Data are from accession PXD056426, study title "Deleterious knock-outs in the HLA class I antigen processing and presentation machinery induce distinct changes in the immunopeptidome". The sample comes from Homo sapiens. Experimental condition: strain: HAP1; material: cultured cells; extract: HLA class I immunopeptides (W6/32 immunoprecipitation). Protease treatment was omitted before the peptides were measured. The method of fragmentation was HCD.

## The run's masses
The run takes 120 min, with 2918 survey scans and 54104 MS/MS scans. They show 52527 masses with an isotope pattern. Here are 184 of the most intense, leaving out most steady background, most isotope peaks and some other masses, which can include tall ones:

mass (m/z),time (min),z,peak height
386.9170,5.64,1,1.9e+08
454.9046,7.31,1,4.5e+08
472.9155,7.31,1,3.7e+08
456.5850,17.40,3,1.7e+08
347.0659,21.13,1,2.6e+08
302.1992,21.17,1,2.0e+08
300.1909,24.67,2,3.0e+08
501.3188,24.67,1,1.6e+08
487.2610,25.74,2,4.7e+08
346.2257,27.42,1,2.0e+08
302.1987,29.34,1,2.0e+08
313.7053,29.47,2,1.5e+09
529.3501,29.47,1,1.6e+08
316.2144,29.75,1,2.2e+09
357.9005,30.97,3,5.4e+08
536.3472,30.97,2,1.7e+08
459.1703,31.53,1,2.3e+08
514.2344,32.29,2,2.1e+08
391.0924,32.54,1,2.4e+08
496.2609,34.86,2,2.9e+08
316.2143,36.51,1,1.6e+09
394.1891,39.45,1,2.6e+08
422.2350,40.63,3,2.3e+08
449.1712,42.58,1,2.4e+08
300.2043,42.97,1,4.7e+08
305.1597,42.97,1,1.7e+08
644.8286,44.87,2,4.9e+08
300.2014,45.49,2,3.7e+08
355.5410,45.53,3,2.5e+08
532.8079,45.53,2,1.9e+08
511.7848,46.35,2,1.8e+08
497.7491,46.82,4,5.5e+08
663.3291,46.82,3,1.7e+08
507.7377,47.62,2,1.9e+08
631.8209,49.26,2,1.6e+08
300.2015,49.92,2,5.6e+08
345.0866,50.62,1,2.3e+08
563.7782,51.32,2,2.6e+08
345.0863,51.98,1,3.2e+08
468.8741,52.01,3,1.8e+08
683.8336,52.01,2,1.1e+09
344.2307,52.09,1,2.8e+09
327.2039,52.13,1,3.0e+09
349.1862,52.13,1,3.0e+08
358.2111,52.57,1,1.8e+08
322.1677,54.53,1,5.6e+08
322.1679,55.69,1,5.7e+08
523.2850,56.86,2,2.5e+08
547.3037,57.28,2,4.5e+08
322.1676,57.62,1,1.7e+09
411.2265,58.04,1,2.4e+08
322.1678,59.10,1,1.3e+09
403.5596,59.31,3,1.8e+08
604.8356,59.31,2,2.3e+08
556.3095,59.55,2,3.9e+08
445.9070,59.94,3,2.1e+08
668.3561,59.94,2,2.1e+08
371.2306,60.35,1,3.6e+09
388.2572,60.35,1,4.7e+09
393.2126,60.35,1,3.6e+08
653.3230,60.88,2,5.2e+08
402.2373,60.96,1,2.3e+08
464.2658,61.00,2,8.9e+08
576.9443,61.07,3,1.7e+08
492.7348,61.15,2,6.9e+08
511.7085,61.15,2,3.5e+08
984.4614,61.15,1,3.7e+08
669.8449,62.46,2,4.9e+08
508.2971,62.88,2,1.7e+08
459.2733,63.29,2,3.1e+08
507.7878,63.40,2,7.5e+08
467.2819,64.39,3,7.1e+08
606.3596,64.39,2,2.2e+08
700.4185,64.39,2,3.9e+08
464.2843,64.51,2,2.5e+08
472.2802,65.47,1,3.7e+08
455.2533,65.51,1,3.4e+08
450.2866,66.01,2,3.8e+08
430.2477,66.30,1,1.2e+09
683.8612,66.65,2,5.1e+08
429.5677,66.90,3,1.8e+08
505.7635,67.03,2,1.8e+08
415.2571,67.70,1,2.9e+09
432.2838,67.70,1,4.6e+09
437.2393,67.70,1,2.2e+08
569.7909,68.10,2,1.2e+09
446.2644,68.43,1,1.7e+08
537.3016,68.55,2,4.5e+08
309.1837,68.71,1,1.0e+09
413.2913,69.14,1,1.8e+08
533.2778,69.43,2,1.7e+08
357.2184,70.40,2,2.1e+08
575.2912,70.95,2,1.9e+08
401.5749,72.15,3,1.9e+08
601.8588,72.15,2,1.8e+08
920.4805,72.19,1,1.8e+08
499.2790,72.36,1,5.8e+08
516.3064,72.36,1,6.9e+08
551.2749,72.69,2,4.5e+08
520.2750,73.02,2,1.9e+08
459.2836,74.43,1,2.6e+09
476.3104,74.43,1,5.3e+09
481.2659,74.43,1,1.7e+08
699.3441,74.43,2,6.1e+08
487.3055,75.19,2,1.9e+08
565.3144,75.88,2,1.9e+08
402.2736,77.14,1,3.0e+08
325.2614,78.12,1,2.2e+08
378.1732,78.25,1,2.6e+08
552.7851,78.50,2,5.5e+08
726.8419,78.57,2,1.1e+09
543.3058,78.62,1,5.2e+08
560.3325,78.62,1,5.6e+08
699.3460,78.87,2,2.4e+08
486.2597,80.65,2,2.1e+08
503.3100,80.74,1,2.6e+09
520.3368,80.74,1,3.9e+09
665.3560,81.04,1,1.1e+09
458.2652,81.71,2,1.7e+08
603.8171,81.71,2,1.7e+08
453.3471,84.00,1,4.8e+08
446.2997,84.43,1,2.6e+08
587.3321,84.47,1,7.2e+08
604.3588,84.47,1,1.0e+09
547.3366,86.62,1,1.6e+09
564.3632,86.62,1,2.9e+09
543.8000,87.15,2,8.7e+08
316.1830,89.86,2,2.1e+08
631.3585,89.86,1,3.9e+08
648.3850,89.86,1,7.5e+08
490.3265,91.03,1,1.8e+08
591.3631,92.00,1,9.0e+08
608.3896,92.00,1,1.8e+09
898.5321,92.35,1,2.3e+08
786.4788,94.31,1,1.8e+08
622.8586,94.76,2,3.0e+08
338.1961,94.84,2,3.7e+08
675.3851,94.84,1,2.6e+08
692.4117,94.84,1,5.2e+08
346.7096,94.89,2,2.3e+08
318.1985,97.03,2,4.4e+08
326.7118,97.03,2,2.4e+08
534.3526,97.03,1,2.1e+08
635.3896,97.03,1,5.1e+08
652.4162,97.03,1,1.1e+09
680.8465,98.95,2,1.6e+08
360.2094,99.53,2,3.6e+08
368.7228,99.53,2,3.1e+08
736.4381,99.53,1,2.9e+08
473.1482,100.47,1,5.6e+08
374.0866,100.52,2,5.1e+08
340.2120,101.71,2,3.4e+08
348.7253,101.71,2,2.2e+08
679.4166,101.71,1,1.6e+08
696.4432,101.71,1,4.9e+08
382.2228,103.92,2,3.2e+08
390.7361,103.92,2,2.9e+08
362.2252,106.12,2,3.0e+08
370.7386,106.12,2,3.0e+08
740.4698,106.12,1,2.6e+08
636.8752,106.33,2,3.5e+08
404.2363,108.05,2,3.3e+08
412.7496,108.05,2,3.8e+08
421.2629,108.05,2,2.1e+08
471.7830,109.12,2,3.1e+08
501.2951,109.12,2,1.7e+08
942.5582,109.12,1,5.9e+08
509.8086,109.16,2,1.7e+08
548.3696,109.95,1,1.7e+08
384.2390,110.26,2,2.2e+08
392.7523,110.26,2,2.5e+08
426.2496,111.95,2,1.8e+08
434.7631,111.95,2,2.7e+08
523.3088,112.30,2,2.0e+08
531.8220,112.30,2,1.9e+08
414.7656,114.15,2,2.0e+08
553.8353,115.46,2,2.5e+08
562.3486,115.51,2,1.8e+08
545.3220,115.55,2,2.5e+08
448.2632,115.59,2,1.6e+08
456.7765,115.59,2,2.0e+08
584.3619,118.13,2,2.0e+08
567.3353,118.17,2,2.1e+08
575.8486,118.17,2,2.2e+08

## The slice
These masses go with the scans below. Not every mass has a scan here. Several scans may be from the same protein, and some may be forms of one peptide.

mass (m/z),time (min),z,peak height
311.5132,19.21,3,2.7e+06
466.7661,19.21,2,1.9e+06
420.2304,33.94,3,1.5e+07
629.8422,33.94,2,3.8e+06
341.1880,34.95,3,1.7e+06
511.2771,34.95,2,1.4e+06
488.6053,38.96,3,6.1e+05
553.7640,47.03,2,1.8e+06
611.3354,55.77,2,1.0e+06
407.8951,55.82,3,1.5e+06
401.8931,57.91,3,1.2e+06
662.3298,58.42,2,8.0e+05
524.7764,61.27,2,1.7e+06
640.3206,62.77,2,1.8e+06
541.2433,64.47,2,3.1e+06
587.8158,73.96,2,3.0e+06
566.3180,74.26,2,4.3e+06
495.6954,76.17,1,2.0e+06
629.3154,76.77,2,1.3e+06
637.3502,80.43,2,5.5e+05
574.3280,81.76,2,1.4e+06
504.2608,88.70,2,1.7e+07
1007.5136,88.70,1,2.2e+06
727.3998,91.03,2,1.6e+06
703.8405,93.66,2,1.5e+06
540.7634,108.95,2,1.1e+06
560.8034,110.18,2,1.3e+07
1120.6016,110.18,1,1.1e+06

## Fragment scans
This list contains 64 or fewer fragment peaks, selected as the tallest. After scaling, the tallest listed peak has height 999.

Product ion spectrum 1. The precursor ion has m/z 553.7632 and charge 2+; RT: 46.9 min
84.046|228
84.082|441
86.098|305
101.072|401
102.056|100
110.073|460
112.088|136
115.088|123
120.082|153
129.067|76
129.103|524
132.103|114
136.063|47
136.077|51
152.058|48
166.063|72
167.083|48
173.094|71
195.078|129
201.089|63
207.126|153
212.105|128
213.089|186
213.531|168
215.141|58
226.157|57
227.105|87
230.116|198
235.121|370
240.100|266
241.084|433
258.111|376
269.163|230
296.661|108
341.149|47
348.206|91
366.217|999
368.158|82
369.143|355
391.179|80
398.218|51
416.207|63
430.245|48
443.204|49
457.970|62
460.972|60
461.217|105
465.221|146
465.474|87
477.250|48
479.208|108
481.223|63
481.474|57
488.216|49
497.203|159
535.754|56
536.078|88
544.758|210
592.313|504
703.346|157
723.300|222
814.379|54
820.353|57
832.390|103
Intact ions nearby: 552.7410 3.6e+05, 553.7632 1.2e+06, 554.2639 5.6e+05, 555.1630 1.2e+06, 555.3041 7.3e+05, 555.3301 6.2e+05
Best match: QEQEPEPHL
How sure: 0.99
Next best: nothing close
From: Drebrin (DBN1, Q16643)
What each peak is:
| m/z | ion |
|---|---|
| 84.046 | imm. E-18 |
| 86.098 | imm. L/I |
| 101.072 | a1 |
| 102.056 | imm. E |
| 110.073 | imm. H |
| 132.103 | y1 |
| 207.126 | internal-PH-28 |
| 227.105 | internal-EP |
| 230.116 | a2 |
| 235.121 | internal-PH |
| 240.100 | b2-18 |
| 241.084 | b2-17 |
| 258.111 | b2 |
| 269.163 | y2 |
| 296.661 | y5^2 |
| 348.206 | y3-18 |
| 366.217 | y3 |
| 368.158 | b3-18 |
| 369.143 | b3-17 |
| 416.207 | y7-18^2 |
| 461.217 | internal-PEPH |
| 477.250 | y4-18 |
| 479.208 | b8-18^2 |
| 481.223 | y8-17^2 |
| 488.216 | b8^2 |
| 497.203 | b4-18 |
| 544.758 | p-18^2 |
| 592.313 | y5 |
| 703.346 | y6-18 |
| 723.300 | b6-18 |
| 820.353 | b7-18 |
| 832.390 | y7-17 |

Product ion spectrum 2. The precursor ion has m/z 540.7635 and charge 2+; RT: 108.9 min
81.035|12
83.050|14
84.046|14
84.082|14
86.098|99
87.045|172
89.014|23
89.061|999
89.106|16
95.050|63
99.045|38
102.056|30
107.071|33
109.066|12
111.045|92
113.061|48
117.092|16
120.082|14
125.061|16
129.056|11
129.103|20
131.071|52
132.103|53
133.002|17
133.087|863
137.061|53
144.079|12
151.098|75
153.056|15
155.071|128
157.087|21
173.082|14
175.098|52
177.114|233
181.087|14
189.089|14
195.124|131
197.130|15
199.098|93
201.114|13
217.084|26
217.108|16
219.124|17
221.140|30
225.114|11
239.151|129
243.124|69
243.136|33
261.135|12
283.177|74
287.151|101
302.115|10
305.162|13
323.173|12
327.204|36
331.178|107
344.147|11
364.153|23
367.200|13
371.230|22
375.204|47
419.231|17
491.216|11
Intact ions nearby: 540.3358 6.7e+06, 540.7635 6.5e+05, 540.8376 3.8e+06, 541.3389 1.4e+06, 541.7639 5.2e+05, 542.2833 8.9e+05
Best match: SEFIDDIEL
How sure: 0.90
Next best: nothing close
From: Bromodomain adjacent to zinc finger domain protein 1A (BAZ1A, Q9NRL2)
What each peak is:
| m/z | ion |
|---|---|
| 84.046 | imm. E-18 |
| 86.098 | imm. L/I |
| 102.056 | imm. E |
| 120.082 | imm. F |
| 132.103 | y1 |
| 189.089 | a2 |
| 217.084 | b2 |
| 243.136 | y2-18 |
| 261.135 | y2 |
| 364.153 | b3 |

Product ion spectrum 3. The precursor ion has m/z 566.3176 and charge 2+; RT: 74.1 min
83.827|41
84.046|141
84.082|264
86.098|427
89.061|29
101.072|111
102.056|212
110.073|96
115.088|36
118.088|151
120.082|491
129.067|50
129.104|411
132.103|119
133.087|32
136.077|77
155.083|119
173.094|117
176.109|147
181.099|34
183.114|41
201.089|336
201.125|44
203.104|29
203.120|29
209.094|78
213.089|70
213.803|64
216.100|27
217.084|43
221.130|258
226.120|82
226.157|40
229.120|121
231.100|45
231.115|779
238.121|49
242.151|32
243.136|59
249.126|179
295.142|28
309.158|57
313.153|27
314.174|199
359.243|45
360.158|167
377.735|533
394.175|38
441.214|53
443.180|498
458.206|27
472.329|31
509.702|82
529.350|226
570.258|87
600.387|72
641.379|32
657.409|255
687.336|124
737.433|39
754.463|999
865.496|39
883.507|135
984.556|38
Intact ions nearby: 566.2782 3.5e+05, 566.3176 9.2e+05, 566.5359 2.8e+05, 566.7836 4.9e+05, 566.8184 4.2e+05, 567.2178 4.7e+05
Best match: FTEPGAGLRAL
How sure: 0.99
Next best: nothing close
From: Leucine-rich repeat-containing protein 42 (LRRC42, Q9Y546)
What each peak is:
| m/z | ion |
|---|---|
| 84.046 | imm. E-18 |
| 86.098 | imm. L/I |
| 101.072 | internal-GA-28 |
| 102.056 | imm. E |
| 120.082 | imm. F |
| 129.067 | internal-GA |
| 132.103 | y1 |
| 155.083 | internal-PG |
| 203.104 | internal-TE-28 |
| 213.089 | internal-TE-18 |
| 221.130 | a2 |
| 226.120 | internal-PGA |
| 231.100 | internal-TE |
| 231.115 | b2-18 |
| 242.151 | internal-AGL |
| 249.126 | b2 |
| 359.243 | y3 |
| 360.158 | b3-18 |
| 377.735 | y8^2 |
| 472.329 | y4 |
| 529.350 | y5 |
| 600.387 | y6 |
| 657.409 | y7 |
| 737.433 | y8-17 |
| 754.463 | y8 |
| 865.496 | y9-18 |
| 883.507 | y9 |
| 984.556 | y10 |

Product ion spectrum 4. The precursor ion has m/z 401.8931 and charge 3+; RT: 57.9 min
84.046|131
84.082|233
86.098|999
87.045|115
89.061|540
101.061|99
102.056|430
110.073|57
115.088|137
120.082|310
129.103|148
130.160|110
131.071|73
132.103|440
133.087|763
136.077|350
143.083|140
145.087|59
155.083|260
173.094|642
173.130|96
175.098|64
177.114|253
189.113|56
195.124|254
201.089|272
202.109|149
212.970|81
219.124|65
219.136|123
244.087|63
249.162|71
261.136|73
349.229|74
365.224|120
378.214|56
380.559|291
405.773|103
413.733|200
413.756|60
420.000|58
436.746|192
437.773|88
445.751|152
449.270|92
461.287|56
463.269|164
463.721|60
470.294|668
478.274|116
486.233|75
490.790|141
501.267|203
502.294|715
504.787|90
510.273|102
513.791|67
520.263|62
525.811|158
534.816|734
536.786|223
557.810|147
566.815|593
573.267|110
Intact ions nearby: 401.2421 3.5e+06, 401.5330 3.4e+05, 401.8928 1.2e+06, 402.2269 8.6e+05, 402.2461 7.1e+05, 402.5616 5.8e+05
Best match: AEERALRVM(ox)L
How sure: 0.99
Next best: nothing close
From: Programmed cell death protein 7 (PDCD7, Q8N8D1)
What each peak is:
| m/z | ion |
|---|---|
| 84.046 | imm. E-18 |
| 86.098 | imm. L/I |
| 102.056 | imm. E |
| 132.103 | y1 |
| 173.094 | a2 |
| 201.089 | b2 |
| 378.214 | y9^3 |
| 380.559 | p-64^3 |
| 405.773 | y7-64^2 |
| 413.733 | b7^2 |
| 437.773 | y7^2 |
| 463.269 | b8^2 |
| 470.294 | y8-64^2 |
| 486.233 | b4 |
| 502.294 | y8^2 |
| 534.816 | y9-64^2 |
| 536.786 | b9^2 |
| 557.810 | y9-18^2 |
| 566.815 | y9^2 |

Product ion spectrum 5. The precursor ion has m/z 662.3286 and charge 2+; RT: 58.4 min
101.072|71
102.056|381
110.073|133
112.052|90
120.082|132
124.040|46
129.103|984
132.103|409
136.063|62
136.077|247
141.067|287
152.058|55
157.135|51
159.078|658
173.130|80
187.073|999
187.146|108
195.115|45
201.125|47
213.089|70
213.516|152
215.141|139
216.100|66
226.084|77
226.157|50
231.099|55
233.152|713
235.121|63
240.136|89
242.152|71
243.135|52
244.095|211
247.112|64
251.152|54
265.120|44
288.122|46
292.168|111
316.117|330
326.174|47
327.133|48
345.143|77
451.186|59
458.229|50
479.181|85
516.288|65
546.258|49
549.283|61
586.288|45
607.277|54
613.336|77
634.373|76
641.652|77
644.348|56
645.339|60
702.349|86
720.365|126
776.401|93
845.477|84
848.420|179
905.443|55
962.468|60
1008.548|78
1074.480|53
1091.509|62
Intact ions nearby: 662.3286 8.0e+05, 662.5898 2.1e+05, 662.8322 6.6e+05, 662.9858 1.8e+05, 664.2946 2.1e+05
Best match: GEEYKLQNETL
How sure: 0.90
Next best: nothing close
From: Cyclin-A2 (CCNA2, P20248)
What each peak is:
| m/z | ion |
|---|---|
| 101.072 | imm. Q |
| 102.056 | imm. E |
| 132.103 | y1 |
| 136.077 | imm. Y |
| 159.078 | a2 |
| 187.073 | b2 |
| 213.089 | internal-ET-18 |
| 215.141 | y2-18 |
| 216.100 | internal-NE-28 |
| 226.084 | internal-NE-18 |
| 231.099 | internal-ET |
| 233.152 | y2 |
| 242.152 | internal-LQ |
| 244.095 | internal-NE |
| 288.122 | a3 |
| 292.168 | internal-YK |
| 316.117 | b3 |
| 327.133 | internal-NET-18 |
| 345.143 | internal-NET |
| 451.186 | a4 |
| 458.229 | y4-18 |
| 479.181 | b4 |
| 546.258 | b9^2 |
| 586.288 | y5-18 |
| 607.277 | b5 |
| 702.349 | b6-18 |
| 720.365 | b6 |
| 845.477 | y7 |
| 848.420 | b7 |
| 962.468 | b8 |
| 1008.548 | y8 |
| 1074.480 | b9-17 |
| 1091.509 | b9 |

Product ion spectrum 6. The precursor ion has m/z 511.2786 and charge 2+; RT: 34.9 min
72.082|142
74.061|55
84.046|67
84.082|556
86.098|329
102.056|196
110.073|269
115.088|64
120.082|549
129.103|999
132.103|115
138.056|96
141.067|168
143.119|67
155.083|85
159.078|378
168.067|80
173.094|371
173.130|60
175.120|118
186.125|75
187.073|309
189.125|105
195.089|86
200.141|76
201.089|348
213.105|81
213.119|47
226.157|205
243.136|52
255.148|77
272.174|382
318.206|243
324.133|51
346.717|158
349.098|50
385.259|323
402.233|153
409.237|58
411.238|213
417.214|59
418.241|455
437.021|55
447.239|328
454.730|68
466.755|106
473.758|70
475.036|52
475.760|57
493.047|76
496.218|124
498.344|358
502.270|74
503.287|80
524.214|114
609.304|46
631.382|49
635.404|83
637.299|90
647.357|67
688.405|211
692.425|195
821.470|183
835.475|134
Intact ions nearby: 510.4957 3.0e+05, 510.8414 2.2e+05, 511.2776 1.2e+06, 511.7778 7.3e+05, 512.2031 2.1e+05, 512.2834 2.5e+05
Best match: AEEGHIIPR
How sure: 0.99
Next best: nothing close
From: Tyrosyl-DNA phosphodiesterase 2 (TDP2, O95551)
What each peak is:
| m/z | ion |
|---|---|
| 84.046 | imm. E-18 |
| 86.098 | imm. L/I |
| 102.056 | imm. E |
| 110.073 | imm. H |
| 173.094 | a2 |
| 175.120 | y1 |
| 201.089 | b2 |
| 255.148 | y2-17 |
| 272.174 | y2 |
| 318.206 | y5^2 |
| 324.133 | internal-EGH |
| 346.717 | y6^2 |
| 385.259 | y3 |
| 402.233 | y7-18^2 |
| 411.238 | y7^2 |
| 466.755 | y8-18^2 |
| 475.760 | y8^2 |
| 496.218 | a5 |
| 498.344 | y4 |
| 502.270 | p-18^2 |
| 524.214 | b5 |
| 609.304 | a6 |
| 635.404 | y5 |
| 637.299 | b6 |
| 692.425 | y6 |
| 821.470 | y7 |

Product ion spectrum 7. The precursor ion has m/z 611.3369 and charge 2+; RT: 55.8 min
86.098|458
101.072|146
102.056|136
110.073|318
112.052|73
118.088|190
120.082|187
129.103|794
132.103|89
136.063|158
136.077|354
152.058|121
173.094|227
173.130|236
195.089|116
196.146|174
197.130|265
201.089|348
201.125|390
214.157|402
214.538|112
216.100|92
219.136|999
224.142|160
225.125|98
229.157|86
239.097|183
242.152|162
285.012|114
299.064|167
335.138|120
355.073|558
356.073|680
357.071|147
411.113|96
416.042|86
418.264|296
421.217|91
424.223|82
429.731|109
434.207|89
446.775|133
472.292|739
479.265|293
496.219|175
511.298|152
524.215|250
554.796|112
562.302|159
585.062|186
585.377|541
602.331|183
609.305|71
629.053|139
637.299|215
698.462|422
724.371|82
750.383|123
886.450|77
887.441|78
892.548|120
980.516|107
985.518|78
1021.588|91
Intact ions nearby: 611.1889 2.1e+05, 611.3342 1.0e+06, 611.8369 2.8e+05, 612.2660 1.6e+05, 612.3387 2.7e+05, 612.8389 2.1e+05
Against scan 6, the neutral mass is about 200.12 Da heavier. Shared peaks include scan 6's b2, b5 and b6. Moved by the same mass, divided by the ion's charge: scan 6's y2 to 472.292 (y4 here), y3 to 585.377 (y5 here), y4 to 698.462 (y6 here), y5^2 to 418.264 (y7^2 here), y6 to 892.548 (y8 here).
Best match: AEEGHIIPRSL
How sure: 0.99
Next best: nothing close
From: Tyrosyl-DNA phosphodiesterase 2 (TDP2, O95551)
What each peak is:
| m/z | ion |
|---|---|
| 86.098 | imm. L/I |
| 102.056 | imm. E |
| 110.073 | imm. H |
| 132.103 | y1 |
| 173.094 | a2 |
| 195.089 | internal-GH |
| 201.089 | b2 |
| 201.125 | y2-18 |
| 219.136 | y2 |
| 418.264 | y7^2 |
| 424.223 | b8^2 |
| 446.775 | y8^2 |
| 472.292 | y4 |
| 496.219 | a5 |
| 511.298 | y9^2 |
| 524.215 | b5 |
| 585.377 | y5 |
| 602.331 | p-18^2 |
| 609.305 | a6 |
| 637.299 | b6 |
| 698.462 | y6 |
| 750.383 | b7 |
| 892.548 | y8 |
| 1021.588 | y9 |

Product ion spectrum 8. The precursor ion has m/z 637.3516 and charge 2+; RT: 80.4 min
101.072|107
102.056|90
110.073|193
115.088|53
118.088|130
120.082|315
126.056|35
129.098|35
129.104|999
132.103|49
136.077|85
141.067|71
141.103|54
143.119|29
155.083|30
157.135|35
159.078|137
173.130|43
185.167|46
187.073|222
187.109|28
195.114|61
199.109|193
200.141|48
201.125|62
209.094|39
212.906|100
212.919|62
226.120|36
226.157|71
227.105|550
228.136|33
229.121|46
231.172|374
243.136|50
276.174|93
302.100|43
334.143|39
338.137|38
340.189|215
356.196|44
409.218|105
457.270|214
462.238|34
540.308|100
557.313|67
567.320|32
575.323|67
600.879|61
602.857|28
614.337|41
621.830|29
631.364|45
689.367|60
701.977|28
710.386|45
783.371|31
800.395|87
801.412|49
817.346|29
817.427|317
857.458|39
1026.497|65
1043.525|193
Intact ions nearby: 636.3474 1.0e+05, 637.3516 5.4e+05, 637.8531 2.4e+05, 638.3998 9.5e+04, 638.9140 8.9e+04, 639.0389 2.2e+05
Best match: GEFKLNQPELV
How sure: 0.99
Next best: nothing close
From: GA-binding protein alpha chain (GABPA, Q06546)
What each peak is:
| m/z | ion |
|---|---|
| 101.072 | imm. Q |
| 102.056 | imm. E |
| 118.088 | y1 |
| 120.082 | imm. F |
| 159.078 | a2 |
| 187.073 | b2 |
| 231.172 | y2 |
| 334.143 | b3 |
| 340.189 | internal-PEL |
| 356.196 | internal-LNQ |
| 409.218 | b7^2 |
| 457.270 | y4 |
| 462.238 | b4 |
| 557.313 | b5-18 |
| 567.320 | y5-18 |
| 575.323 | b5 |
| 689.367 | b6 |
| 800.395 | b7-17 |
| 817.427 | b7 |
| 1026.497 | b9-17 |
| 1043.525 | b9 |

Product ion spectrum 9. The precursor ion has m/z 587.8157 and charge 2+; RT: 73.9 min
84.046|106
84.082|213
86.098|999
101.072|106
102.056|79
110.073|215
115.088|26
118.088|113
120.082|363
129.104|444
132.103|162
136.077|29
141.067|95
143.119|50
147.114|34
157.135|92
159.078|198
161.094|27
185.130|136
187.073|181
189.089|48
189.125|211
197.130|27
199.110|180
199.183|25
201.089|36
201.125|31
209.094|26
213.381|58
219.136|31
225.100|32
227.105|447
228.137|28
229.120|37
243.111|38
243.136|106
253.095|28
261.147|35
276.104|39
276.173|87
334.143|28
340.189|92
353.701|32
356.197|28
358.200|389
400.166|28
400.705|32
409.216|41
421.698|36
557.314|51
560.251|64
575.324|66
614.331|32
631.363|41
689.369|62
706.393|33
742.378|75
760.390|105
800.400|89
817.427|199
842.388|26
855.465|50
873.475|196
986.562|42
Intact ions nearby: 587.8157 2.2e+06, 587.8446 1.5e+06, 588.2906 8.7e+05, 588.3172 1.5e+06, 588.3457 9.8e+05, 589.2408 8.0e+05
Relative to scan 8, the neutral mass is about 99.07 Da lighter. The peaks in common include scan 8's b2, b3, b5, b6, b7 and b7^2. Shifted by that mass: scan 8's y2 to 132.103 (y1 here), y4 to 358.200 (y3 here).
Best match: GEFKLNQPEL
How sure: 0.99
Next best: nothing close
From: GA-binding protein alpha chain (GABPA, Q06546)
What each peak is:
| m/z | ion |
|---|---|
| 84.046 | imm. E-18 |
| 84.082 | imm. K-17 |
| 86.098 | imm. L/I |
| 101.072 | imm. Q |
| 102.056 | imm. E |
| 120.082 | imm. F |
| 132.103 | y1 |
| 159.078 | a2 |
| 187.073 | b2 |
| 199.110 | internal-PE-28 |
| 209.094 | internal-PE-18 |
| 227.105 | internal-PE |
| 228.137 | internal-LN |
| 243.111 | internal-NQ |
| 243.136 | y2-18 |
| 261.147 | y2 |
| 276.173 | internal-FK |
| 334.143 | b3 |
| 340.189 | y3-18 |
| 356.197 | internal-LNQ |
| 358.200 | y3 |
| 400.705 | b7-17^2 |
| 409.216 | b7^2 |
| 557.314 | b5-18 |
| 575.324 | b5 |
| 689.369 | b6 |
| 800.400 | b7-17 |
| 817.427 | b7 |

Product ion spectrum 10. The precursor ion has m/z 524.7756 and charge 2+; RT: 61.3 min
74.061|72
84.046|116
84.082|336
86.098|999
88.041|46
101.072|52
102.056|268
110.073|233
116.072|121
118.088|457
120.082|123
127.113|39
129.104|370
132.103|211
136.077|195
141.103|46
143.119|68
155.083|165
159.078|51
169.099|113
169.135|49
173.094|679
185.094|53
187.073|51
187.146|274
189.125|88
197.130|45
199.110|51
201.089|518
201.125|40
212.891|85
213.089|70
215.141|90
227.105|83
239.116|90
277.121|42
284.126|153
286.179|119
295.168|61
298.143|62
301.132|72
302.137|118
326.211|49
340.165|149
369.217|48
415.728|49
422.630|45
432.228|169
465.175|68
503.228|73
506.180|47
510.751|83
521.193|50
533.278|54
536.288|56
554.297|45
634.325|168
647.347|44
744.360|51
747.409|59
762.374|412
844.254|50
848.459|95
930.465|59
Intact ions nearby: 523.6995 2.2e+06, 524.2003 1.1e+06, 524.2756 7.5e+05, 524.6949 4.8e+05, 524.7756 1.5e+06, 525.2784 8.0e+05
Best match: AETITTHYL
How sure: 0.99
Next best: nothing close
From: ER lumen protein-retaining receptor 2 (KDELR2, P33947) (or a close relative)
What each peak is:
| m/z | ion |
|---|---|
| 74.061 | imm. T |
| 84.046 | imm. E-18 |
| 86.098 | imm. L/I |
| 102.056 | imm. E |
| 110.073 | imm. H |
| 132.103 | y1 |
| 136.077 | imm. Y |
| 173.094 | a2 |
| 187.146 | internal-TI-28 |
| 197.130 | internal-TI-18 |
| 201.089 | b2 |
| 215.141 | internal-TI |
| 239.116 | internal-TH |
| 284.126 | b3-18 |
| 295.168 | y2 |
| 301.132 | internal-HY |
| 302.137 | b3 |
| 340.165 | internal-TTH |
| 415.728 | y7-18^2 |
| 432.228 | y3 |
| 503.228 | internal-TTHY |
| 533.278 | y4 |
| 634.325 | y5 |
| 747.409 | y6 |
| 848.459 | y7 |

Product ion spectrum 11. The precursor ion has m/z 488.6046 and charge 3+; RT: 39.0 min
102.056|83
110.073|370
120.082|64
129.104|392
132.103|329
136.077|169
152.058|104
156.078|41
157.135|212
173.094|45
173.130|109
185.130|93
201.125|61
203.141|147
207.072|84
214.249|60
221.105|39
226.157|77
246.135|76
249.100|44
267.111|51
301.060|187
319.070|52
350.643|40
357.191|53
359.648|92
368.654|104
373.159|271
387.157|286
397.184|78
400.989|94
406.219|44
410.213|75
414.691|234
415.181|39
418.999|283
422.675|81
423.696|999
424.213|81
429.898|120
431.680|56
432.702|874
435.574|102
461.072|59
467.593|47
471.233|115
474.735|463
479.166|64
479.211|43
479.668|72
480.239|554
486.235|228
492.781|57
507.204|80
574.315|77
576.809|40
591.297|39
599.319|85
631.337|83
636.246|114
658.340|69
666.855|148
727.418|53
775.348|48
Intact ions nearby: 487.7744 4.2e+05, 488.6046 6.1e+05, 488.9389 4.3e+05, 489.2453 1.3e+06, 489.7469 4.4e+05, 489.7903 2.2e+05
Best match: REAELKKEYNAL
How sure: 0.99
Next best: nothing close
From: C-Jun-amino-terminal kinase-interacting protein 4 (SPAG9, O60271)
What each peak is:
| m/z | ion |
|---|---|
| 102.056 | imm. E |
| 132.103 | y1 |
| 136.077 | imm. Y |
| 185.130 | y2-18 |
| 203.141 | y2 |
| 357.191 | b3 |
| 486.235 | b4 |
| 492.781 | b8^2 |
| 574.315 | b9^2 |
| 599.319 | b5 |
| 631.337 | b10^2 |
| 658.340 | b11-17^2 |
| 666.855 | b11^2 |
| 727.418 | b6 |

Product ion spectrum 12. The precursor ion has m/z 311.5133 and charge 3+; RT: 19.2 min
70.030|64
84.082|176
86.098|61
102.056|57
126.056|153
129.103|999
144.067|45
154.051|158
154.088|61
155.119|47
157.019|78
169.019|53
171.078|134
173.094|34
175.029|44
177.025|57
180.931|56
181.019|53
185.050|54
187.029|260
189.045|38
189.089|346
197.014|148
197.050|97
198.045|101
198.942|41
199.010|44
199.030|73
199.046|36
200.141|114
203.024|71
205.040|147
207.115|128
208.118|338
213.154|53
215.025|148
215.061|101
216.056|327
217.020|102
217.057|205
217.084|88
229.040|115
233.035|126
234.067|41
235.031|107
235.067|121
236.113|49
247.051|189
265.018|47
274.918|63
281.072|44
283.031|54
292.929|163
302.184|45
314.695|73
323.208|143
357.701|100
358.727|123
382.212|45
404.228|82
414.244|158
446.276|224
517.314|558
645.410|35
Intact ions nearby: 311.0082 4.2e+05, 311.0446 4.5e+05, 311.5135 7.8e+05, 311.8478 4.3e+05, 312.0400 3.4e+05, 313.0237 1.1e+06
Best match: SEAKAGTRL
How sure: 0.99
Next best: nothing close
From: Bromodomain adjacent to zinc finger domain protein 1A (BAZ1A, Q9NRL2)
What each peak is:
| m/z | ion |
|---|---|
| 84.082 | imm. K-17 |
| 86.098 | imm. L/I |
| 102.056 | imm. E |
| 189.089 | a2 |
| 217.084 | b2 |
| 314.695 | y6-17^2 |
| 323.208 | y6^2 |
| 358.727 | y7^2 |
| 414.244 | y8-18^2 |
| 446.276 | y4 |
| 517.314 | y5 |
| 645.410 | y6 |

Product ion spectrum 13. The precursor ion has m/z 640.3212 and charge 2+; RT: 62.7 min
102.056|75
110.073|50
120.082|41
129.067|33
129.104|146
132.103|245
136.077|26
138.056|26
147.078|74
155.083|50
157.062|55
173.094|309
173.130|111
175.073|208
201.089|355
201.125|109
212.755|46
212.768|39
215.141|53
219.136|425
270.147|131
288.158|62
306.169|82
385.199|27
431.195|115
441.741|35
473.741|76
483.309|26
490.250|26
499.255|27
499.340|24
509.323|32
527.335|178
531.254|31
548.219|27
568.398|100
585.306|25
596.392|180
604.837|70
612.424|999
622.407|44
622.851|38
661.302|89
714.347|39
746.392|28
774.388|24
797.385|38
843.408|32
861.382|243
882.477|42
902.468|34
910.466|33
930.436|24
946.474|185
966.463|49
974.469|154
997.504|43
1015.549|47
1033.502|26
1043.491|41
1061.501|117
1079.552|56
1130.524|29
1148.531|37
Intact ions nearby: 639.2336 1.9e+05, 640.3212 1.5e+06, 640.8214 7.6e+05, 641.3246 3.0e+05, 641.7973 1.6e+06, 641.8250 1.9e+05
Best match: AEIDREM(ox)ISSL
How sure: 0.99
Next best: nothing close
From: DNA repair protein RAD50 (RAD50, Q92878)
What each peak is:
| m/z | ion |
|---|---|
| 102.056 | imm. E |
| 132.103 | y1 |
| 147.078 | internal-SS-28 |
| 157.062 | internal-SS-18 |
| 173.094 | a2 |
| 175.073 | internal-SS |
| 201.089 | b2 |
| 201.125 | y2-18 |
| 219.136 | y2 |
| 288.158 | y3-18 |
| 306.169 | y3 |
| 431.195 | b7^2 |
| 531.254 | b9^2 |
| 548.219 | internal-DREM(ox) |
| 585.306 | b5 |
| 714.347 | b6 |
| 797.385 | b7-64 |
| 861.382 | b7 |
| 902.468 | y8-64 |
| 910.466 | b8-64 |
| 946.474 | a8 |
| 966.463 | y8 |
| 974.469 | b8 |
| 997.504 | b9-64 |
| 1015.549 | y9-64 |
| 1033.502 | a9 |
| 1043.491 | b9-18 |
| 1061.501 | b9 |
| 1079.552 | y9 |
| 1130.524 | b10-18 |
| 1148.531 | b10 |

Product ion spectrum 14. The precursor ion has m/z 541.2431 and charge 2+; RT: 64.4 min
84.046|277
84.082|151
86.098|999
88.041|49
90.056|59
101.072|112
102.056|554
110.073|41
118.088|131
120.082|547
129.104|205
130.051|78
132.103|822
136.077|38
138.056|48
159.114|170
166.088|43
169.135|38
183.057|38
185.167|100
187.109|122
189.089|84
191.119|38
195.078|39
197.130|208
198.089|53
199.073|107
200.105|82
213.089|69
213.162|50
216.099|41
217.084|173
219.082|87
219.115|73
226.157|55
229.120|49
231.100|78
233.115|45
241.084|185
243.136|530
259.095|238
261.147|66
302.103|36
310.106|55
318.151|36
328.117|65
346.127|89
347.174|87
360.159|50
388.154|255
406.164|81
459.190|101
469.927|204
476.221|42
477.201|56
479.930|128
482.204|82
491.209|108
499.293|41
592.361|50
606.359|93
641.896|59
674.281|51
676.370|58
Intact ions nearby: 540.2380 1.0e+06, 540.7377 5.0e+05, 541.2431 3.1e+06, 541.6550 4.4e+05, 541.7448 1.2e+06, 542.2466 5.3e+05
Best match: EEFAQSEEL
How sure: 0.99
Next best: nothing close
From: Drebrin (DBN1, Q16643)
What each peak is:
| m/z | ion |
|---|---|
| 84.046 | imm. E-18 |
| 86.098 | imm. L/I |
| 101.072 | imm. Q |
| 102.056 | a1 |
| 120.082 | imm. F |
| 132.103 | y1 |
| 189.089 | internal-SE-28 |
| 191.119 | internal-FA-28 |
| 198.089 | internal-QS-18 |
| 199.073 | internal-SE-18 |
| 200.105 | internal-AQ |
| 216.099 | internal-QS |
| 217.084 | internal-SE |
| 219.115 | internal-FA |
| 231.100 | a2 |
| 241.084 | b2-18 |
| 243.136 | y2-18 |
| 259.095 | b2 |
| 261.147 | y2 |
| 328.117 | internal-SEE-18 |
| 346.127 | internal-SEE |
| 347.174 | internal-FAQ |
| 388.154 | b3-18 |
| 406.164 | b3 |
| 459.190 | b4-18 |
| 476.221 | internal-EFAQ |
| 477.201 | b4 |
| 674.281 | b6-18 |

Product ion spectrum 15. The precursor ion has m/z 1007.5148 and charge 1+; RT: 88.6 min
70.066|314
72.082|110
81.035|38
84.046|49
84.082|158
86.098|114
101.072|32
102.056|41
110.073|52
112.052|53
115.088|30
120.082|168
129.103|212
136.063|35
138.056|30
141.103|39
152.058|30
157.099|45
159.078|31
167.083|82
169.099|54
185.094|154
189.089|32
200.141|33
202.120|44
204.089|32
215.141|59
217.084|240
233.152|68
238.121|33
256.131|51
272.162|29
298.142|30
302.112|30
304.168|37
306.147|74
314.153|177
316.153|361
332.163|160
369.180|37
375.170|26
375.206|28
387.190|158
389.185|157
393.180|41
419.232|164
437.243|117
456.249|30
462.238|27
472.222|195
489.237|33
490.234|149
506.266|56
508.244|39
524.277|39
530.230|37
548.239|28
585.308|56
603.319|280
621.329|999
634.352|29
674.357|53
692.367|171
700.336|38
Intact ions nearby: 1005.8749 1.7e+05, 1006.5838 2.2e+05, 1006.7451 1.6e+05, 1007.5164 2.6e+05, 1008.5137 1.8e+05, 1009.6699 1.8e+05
Best match: SEVAPSFGTL
How sure: 0.99
Next best: nothing close
From: Nucleoporin NUP188 (NUP188, Q5SRE5)
What each peak is:
| m/z | ion |
|---|---|
| 70.066 | imm. P |
| 72.082 | imm. V |
| 84.046 | imm. E-18 |
| 86.098 | imm. L/I |
| 102.056 | imm. E |
| 120.082 | imm. F |
| 141.103 | internal-AP-28 |
| 157.099 | internal-PS-28 |
| 159.078 | internal-GT |
| 167.083 | internal-PS-18 |
| 169.099 | internal-AP |
| 185.094 | internal-PS |
| 189.089 | a2 |
| 215.141 | y2-18 |
| 217.084 | b2 |
| 233.152 | y2 |
| 238.121 | internal-APS-18 |
| 256.131 | internal-APS |
| 272.162 | y3-18 |
| 306.147 | internal-FGT |
| 314.153 | internal-PSF-18 |
| 316.153 | b3 |
| 332.163 | internal-PSF |
| 387.190 | b4 |
| 389.185 | internal-PSFG |
| 393.180 | internal-SFGT |
| 419.232 | y4-18 |
| 437.243 | y4 |
| 490.234 | internal-PSFGT |
| 506.266 | y5-18 |
| 524.277 | y5 |
| 603.319 | y6-18 |
| 621.329 | y6 |
| 674.357 | y7-18 |
| 692.367 | y7 |
| 700.336 | b7-18 |

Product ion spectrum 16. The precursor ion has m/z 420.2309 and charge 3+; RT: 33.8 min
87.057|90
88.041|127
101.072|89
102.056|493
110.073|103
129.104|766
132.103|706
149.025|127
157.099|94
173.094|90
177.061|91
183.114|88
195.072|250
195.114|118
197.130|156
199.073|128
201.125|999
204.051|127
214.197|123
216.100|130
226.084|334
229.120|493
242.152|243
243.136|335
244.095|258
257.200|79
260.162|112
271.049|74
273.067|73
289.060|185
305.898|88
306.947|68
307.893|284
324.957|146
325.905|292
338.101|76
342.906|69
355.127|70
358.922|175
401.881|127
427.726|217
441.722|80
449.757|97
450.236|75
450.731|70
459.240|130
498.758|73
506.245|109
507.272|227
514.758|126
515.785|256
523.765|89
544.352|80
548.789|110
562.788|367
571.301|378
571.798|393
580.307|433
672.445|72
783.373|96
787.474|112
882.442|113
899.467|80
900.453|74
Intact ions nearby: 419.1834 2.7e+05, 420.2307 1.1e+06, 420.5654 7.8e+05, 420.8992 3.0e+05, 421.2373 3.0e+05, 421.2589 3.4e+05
Best match: VENEDKKGVQL
How sure: 0.99
Next best: nothing close
From: Coatomer subunit delta (ARCN1, P48444)
What each peak is:
| m/z | ion |
|---|---|
| 87.057 | imm. N |
| 88.041 | imm. D |
| 101.072 | imm. Q |
| 102.056 | imm. E |
| 129.104 | internal-GV-28 |
| 132.103 | y1 |
| 157.099 | internal-GV |
| 201.125 | a2 |
| 216.100 | internal-EN-28 |
| 226.084 | internal-EN-18 |
| 229.120 | b2 |
| 242.152 | y2-18 |
| 243.136 | y2-17 |
| 244.095 | internal-EN |
| 257.200 | internal-KK |
| 260.162 | y2 |
| 441.722 | b8-18^2 |
| 449.757 | y8-18^2 |
| 450.731 | b8^2 |
| 507.272 | y9-17^2 |
| 515.785 | y9^2 |
| 544.352 | y5 |
| 571.301 | y10-18^2 |
| 571.798 | y10-17^2 |
| 580.307 | y10^2 |
| 672.445 | y6 |
| 787.474 | y7 |
| 882.442 | b8-18 |
| 900.453 | b8 |

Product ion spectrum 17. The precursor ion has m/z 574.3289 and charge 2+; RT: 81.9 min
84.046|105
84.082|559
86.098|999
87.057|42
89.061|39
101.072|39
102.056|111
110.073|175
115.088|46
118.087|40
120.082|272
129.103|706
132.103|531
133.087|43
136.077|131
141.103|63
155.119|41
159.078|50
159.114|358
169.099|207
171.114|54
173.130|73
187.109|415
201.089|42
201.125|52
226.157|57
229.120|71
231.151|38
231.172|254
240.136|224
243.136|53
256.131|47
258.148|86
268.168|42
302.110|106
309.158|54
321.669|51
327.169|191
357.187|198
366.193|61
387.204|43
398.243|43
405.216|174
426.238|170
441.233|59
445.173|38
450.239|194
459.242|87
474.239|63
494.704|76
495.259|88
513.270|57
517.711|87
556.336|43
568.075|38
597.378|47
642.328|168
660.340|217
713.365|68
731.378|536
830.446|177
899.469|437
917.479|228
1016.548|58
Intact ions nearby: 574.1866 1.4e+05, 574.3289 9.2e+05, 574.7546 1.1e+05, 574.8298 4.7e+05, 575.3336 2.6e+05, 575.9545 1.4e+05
Best match: KEFPASAVSVL
How sure: 0.99
Next best: nothing close
From: Golgi-associated kinase 1B (GASK1B, Q6UWH4)
What each peak is:
| m/z | ion |
|---|---|
| 84.046 | imm. E-18 |
| 84.082 | imm. K-17 |
| 86.098 | imm. L/I |
| 102.056 | imm. E |
| 120.082 | imm. F |
| 132.103 | y1 |
| 141.103 | internal-PA-28 |
| 159.078 | internal-AS |
| 159.114 | internal-VS-28 |
| 169.099 | internal-PA |
| 171.114 | internal-AV |
| 187.109 | internal-VS |
| 231.172 | y2 |
| 240.136 | b2-18 |
| 256.131 | internal-PAS |
| 258.148 | b2 |
| 321.669 | b6-18^2 |
| 327.169 | internal-PASA |
| 357.187 | b7-18^2 |
| 366.193 | b7^2 |
| 387.204 | b3-18 |
| 405.216 | b3 |
| 426.238 | internal-PASAV |
| 450.239 | b9-18^2 |
| 459.242 | b9^2 |
| 513.270 | internal-PASAVS |
| 642.328 | b6-18 |
| 660.340 | b6 |
| 713.365 | b7-18 |
| 731.378 | b7 |
| 830.446 | b8 |
| 899.469 | b9-18 |
| 917.479 | b9 |
| 1016.548 | b10 |

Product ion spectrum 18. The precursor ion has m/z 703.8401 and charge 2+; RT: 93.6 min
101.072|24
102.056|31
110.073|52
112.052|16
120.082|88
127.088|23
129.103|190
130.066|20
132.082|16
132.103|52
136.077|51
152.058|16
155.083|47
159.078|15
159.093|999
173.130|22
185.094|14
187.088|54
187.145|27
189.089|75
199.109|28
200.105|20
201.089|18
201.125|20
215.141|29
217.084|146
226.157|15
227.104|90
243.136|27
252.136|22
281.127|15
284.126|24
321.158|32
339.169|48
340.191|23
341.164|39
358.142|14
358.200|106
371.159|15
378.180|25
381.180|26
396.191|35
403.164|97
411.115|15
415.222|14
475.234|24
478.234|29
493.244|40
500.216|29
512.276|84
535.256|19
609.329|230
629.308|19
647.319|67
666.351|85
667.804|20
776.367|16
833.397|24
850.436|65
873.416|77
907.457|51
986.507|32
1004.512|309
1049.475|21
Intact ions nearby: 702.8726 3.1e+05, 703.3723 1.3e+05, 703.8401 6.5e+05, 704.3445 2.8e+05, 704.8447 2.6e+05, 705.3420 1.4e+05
Best match: SEWPGPSGPPGPEL
How sure: 0.99
Next best: nothing close
From: PIDD1 alternative open reading frame protein (PIDD1, C0HMD6)
What each peak is:
| m/z | ion |
|---|---|
| 102.056 | imm. E |
| 127.088 | internal-PG-28 |
| 132.103 | y1 |
| 155.083 | internal-PG |
| 159.093 | imm. W |
| 185.094 | internal-PS |
| 189.089 | a2 |
| 199.109 | internal-PE-28 |
| 217.084 | b2 |
| 227.104 | internal-PE |
| 243.136 | y2-18 |
| 252.136 | internal-PGP |
| 284.126 | internal-GPE |
| 339.169 | internal-PGPS |
| 340.191 | y3-18 |
| 341.164 | internal-WPG |
| 358.200 | y3 |
| 381.180 | internal-PGPE |
| 396.191 | internal-PGPSG |
| 403.164 | b3 |
| 415.222 | y4 |
| 478.234 | internal-PPGPE |
| 493.244 | internal-PGPSGP |
| 500.216 | b4 |
| 512.276 | y5 |
| 609.329 | y6 |
| 666.351 | y7 |
| 850.436 | y9 |
| 907.457 | y10 |
| 986.507 | y11-18 |
| 1004.512 | y11 |
| 1049.475 | b11 |

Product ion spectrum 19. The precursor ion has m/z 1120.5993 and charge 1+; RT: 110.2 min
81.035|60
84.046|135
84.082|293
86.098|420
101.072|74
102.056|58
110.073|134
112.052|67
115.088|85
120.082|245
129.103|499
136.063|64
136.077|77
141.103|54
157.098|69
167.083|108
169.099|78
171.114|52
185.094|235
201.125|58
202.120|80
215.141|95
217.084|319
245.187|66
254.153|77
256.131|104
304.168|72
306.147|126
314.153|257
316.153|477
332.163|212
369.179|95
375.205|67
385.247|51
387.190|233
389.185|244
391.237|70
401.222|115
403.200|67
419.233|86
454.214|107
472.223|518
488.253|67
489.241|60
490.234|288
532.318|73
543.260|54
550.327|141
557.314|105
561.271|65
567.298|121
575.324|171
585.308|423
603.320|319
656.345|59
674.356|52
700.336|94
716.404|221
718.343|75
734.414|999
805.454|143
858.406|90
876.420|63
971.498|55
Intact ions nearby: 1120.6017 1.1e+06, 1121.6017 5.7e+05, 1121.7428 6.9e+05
Against scan 15, the neutral mass is about 113.08 Da heavier. Recurring here: scan 15's b2, b3 and b4. Moved by the same mass: scan 15's y4 to 550.327 (y5 here), y6 to 734.414 (y7 here), y7 to 805.454 (y8 here).
Best match: SEVAPSFGTLL
How sure: 0.99
Next best: nothing close
From: Nucleoporin NUP188 (NUP188, Q5SRE5)
What each peak is:
| m/z | ion |
|---|---|
| 84.046 | imm. E-18 |
| 86.098 | imm. L/I |
| 102.056 | imm. E |
| 120.082 | imm. F |
| 217.084 | b2 |
| 245.187 | y2 |
| 256.131 | internal-APS |
| 306.147 | internal-FGT |
| 314.153 | internal-PSF-18 |
| 316.153 | b3 |
| 332.163 | internal-PSF |
| 385.247 | y4-18 |
| 387.190 | b4 |
| 389.185 | internal-PSFG |
| 403.200 | internal-APSF |
| 419.233 | internal-FGTL |
| 490.234 | internal-PSFGT |
| 532.318 | y5-18 |
| 550.327 | y5 |
| 603.320 | internal-PSFGTL |
| 700.336 | b7-18 |
| 716.404 | y7-18 |
| 718.343 | b7 |
| 734.414 | y7 |
| 805.454 | y8 |
| 858.406 | b9-18 |
| 876.420 | b9 |
| 971.498 | b10-18 |

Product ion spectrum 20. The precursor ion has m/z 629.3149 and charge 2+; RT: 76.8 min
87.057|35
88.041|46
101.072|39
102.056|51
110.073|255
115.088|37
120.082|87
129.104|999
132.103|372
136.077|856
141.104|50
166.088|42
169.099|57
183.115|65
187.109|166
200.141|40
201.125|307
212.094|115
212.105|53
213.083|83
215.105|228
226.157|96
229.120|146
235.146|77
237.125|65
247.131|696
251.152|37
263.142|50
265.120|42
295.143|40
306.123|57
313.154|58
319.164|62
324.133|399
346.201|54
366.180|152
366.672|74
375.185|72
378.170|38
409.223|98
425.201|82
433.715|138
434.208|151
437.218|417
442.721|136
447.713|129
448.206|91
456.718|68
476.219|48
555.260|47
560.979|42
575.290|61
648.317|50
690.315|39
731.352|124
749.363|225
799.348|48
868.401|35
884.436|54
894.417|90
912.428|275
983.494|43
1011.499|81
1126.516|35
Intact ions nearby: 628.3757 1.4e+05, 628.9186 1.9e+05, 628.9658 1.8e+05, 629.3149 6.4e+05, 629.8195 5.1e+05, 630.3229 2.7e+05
Best match: GEHLPNTYVDL
How sure: 0.99
Next best: nothing close
From: CASP8-associated protein 2 (CASP8AP2, Q9UKL3)
What each peak is:
| m/z | ion |
|---|---|
| 87.057 | imm. N |
| 88.041 | imm. D |
| 102.056 | imm. E |
| 110.073 | imm. H |
| 132.103 | y1 |
| 136.077 | imm. Y |
| 187.109 | internal-VD-28 |
| 212.105 | internal-PN |
| 215.105 | internal-VD |
| 229.120 | y2-18 |
| 235.146 | internal-YV-28 |
| 237.125 | internal-TY-28 |
| 247.131 | y2 |
| 251.152 | internal-HL |
| 263.142 | internal-YV |
| 265.120 | internal-TY |
| 295.143 | internal-PNT-18 |
| 306.123 | b3-18 |
| 313.154 | internal-PNT |
| 324.133 | b3 |
| 346.201 | y3 |
| 366.180 | b7-18^2 |
| 366.672 | b7-17^2 |
| 375.185 | b7^2 |
| 378.170 | internal-YVD |
| 409.223 | a4 |
| 437.218 | b4 |
| 447.713 | b8-18^2 |
| 448.206 | b8-17^2 |
| 456.718 | b8^2 |
| 476.219 | internal-PNTY |
| 575.290 | internal-PNTYV |
| 648.317 | b6 |
| 690.315 | internal-PNTYVD |
| 731.352 | b7-18 |
| 749.363 | b7 |
| 884.436 | a8 |
| 894.417 | b8-18 |
| 912.428 | b8 |
| 983.494 | a9 |
| 1011.499 | b9 |

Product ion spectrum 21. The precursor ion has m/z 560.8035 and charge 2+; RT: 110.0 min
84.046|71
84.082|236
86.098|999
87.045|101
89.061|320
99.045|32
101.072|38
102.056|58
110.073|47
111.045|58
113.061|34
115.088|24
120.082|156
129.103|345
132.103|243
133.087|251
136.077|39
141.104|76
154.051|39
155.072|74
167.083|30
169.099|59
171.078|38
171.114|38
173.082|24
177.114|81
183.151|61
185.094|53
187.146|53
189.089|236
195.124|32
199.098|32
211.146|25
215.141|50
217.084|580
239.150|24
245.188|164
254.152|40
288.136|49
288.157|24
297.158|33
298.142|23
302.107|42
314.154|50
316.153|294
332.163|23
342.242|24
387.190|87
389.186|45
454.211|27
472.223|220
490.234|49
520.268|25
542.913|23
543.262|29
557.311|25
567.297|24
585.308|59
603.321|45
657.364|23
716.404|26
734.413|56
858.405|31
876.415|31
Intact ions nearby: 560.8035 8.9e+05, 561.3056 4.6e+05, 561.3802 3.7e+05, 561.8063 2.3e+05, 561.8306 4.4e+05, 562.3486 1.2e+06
Same neutral mass as scan 19, at another charge and at about the same time. Shared peaks include that scan's b2, b3, b4, b9, y2 and y7.
Best match: SEVAPSFGTLL
How sure: 0.99
Next best: nothing close
From: Nucleoporin NUP188 (NUP188, Q5SRE5)
What each peak is:
| m/z | ion |
|---|---|
| 84.046 | imm. E-18 |
| 86.098 | imm. L/I |
| 102.056 | imm. E |
| 120.082 | imm. F |
| 132.103 | y1 |
| 141.104 | internal-AP-28 |
| 167.083 | internal-PS-18 |
| 169.099 | internal-AP |
| 171.114 | internal-VA |
| 185.094 | internal-PS |
| 187.146 | internal-TL-28 |
| 189.089 | a2 |
| 215.141 | internal-TL |
| 217.084 | b2 |
| 245.188 | y2 |
| 288.157 | a3 |
| 298.142 | b3-18 |
| 314.154 | internal-PSF-18 |
| 316.153 | b3 |
| 332.163 | internal-PSF |
| 387.190 | b4 |
| 389.186 | internal-PSFG |
| 490.234 | internal-PSFGT |
| 603.321 | internal-PSFGTL |
| 716.404 | y7-18 |
| 734.413 | y7 |
| 858.405 | b9-18 |
| 876.415 | b9 |

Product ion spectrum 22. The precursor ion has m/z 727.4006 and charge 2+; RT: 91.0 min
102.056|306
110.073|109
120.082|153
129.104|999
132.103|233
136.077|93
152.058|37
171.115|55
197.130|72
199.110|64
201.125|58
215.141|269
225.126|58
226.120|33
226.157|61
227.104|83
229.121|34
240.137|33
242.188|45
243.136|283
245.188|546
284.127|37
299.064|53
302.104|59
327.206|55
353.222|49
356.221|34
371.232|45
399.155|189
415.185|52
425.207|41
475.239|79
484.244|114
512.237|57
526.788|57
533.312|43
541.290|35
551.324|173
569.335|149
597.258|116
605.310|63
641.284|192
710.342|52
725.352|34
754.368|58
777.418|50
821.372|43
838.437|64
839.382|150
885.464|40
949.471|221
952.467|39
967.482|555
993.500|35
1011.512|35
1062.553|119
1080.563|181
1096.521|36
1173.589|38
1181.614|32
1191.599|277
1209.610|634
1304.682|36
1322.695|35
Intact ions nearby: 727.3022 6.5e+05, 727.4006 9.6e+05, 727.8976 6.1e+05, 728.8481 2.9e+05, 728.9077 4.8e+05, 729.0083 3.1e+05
Best match: no reliable match

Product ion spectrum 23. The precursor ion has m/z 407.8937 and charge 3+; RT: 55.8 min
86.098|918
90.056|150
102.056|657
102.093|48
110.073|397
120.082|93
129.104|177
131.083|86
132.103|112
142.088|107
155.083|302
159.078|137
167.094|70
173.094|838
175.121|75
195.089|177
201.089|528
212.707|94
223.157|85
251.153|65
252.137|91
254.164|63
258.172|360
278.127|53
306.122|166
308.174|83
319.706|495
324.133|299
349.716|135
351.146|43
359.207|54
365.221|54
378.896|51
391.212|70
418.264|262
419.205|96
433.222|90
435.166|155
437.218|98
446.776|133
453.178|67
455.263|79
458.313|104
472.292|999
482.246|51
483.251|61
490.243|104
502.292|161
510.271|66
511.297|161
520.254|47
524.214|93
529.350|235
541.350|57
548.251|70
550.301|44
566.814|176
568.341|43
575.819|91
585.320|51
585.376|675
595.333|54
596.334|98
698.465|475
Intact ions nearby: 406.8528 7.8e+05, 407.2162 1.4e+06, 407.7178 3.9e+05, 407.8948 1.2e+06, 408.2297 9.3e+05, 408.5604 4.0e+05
Same neutral mass as scan 7, at another charge and at about the same time. The peaks in common include scan 7's b5, y1, y4, y5, y6, y7^2, y8^2 and y9^2.
Best match: AEEGHIIPRSL
How sure: 0.99
Next best: nothing close
From: Tyrosyl-DNA phosphodiesterase 2 (TDP2, O95551)
What each peak is:
| m/z | ion |
|---|---|
| 86.098 | imm. L/I |
| 102.056 | imm. E |
| 110.073 | imm. H |
| 132.103 | y1 |
| 167.094 | internal-GH-28 |
| 173.094 | a2 |
| 195.089 | internal-GH |
| 201.089 | b2 |
| 223.157 | internal-HI-28 |
| 251.153 | internal-HI |
| 254.164 | internal-PR |
| 306.122 | internal-EGH-18 |
| 308.174 | internal-GHI |
| 324.133 | internal-EGH |
| 418.264 | y7^2 |
| 437.218 | internal-EGHI |
| 446.776 | y8^2 |
| 453.178 | internal-EEGH |
| 455.263 | y4-17 |
| 472.292 | y4 |
| 502.292 | y9-18^2 |
| 511.297 | y9^2 |
| 524.214 | b5 |
| 566.814 | y10-18^2 |
| 575.819 | y10^2 |
| 585.376 | y5 |
| 698.465 | y6 |

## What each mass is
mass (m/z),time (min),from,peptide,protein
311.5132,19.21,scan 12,SEAKAGTRL,BAZ1A
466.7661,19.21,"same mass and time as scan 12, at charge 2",SEAKAGTRL,BAZ1A
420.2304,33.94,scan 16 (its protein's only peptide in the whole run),VENEDKKGVQL,ARCN1 (rests on one peptide)
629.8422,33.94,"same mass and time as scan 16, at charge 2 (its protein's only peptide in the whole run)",VENEDKKGVQL,ARCN1 (rests on one peptide)
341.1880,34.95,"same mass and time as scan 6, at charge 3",AEEGHIIPR,TDP2
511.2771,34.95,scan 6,AEEGHIIPR,TDP2
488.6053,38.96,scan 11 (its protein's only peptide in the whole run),REAELKKEYNAL,SPAG9 (rests on one peptide)
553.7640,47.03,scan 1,QEQEPEPHL,DBN1
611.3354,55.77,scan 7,AEEGHIIPRSL,TDP2
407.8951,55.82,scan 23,AEEGHIIPRSL,TDP2
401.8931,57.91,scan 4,AEERALRVM(ox)L,PDCD7
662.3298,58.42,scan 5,GEEYKLQNETL,CCNA2
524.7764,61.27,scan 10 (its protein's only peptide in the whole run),AETITTHYL,KDELR2 (or a close relative) (rests on one peptide)
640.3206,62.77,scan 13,AEIDREM(ox)ISSL,RAD50
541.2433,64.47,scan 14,EEFAQSEEL,DBN1
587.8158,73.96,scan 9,GEFKLNQPEL,GABPA
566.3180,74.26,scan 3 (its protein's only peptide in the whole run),FTEPGAGLRAL,LRRC42 (rests on one peptide)
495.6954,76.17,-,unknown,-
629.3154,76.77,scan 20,GEHLPNTYVDL,CASP8AP2
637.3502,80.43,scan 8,GEFKLNQPELV,GABPA
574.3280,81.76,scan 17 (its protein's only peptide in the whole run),KEFPASAVSVL,GASK1B (rests on one peptide)
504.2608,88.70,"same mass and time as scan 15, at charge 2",SEVAPSFGTL,NUP188
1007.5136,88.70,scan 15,SEVAPSFGTL,NUP188
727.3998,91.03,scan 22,unknown,-
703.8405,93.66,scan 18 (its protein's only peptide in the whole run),SEWPGPSGPPGPEL,PIDD1 (rests on one peptide)
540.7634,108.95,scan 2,SEFIDDIEL,BAZ1A
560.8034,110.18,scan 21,SEVAPSFGTLL,NUP188
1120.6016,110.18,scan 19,SEVAPSFGTLL,NUP188

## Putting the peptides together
- Scans 1 and 14: 2 peptides of Drebrin (DBN1, Q16643). These scans cover residues 571-579 and 604-612 of its 649 residues.
- Scans 2 and 12: 2 peptides of Bromodomain adjacent to zinc finger domain protein 1A (BAZ1A, Q9NRL2). These scans cover residues 1492-1500 and 1514-1522 of its 1556 residues.
- Scans 6, 7 and 23: 2 peptides of Tyrosyl-DNA phosphodiesterase 2 (TDP2, O95551). These scans cover residues 324-334 of its 362 residues.
- Scans 8 and 9: 2 peptides of GA-binding protein alpha chain (GABPA, Q06546). These scans cover residues 346-356 of its 454 residues.
- Scans 15, 19 and 21: 2 peptides of Nucleoporin NUP188 (NUP188, Q5SRE5). These scans cover residues 1601-1611 of its 1749 residues.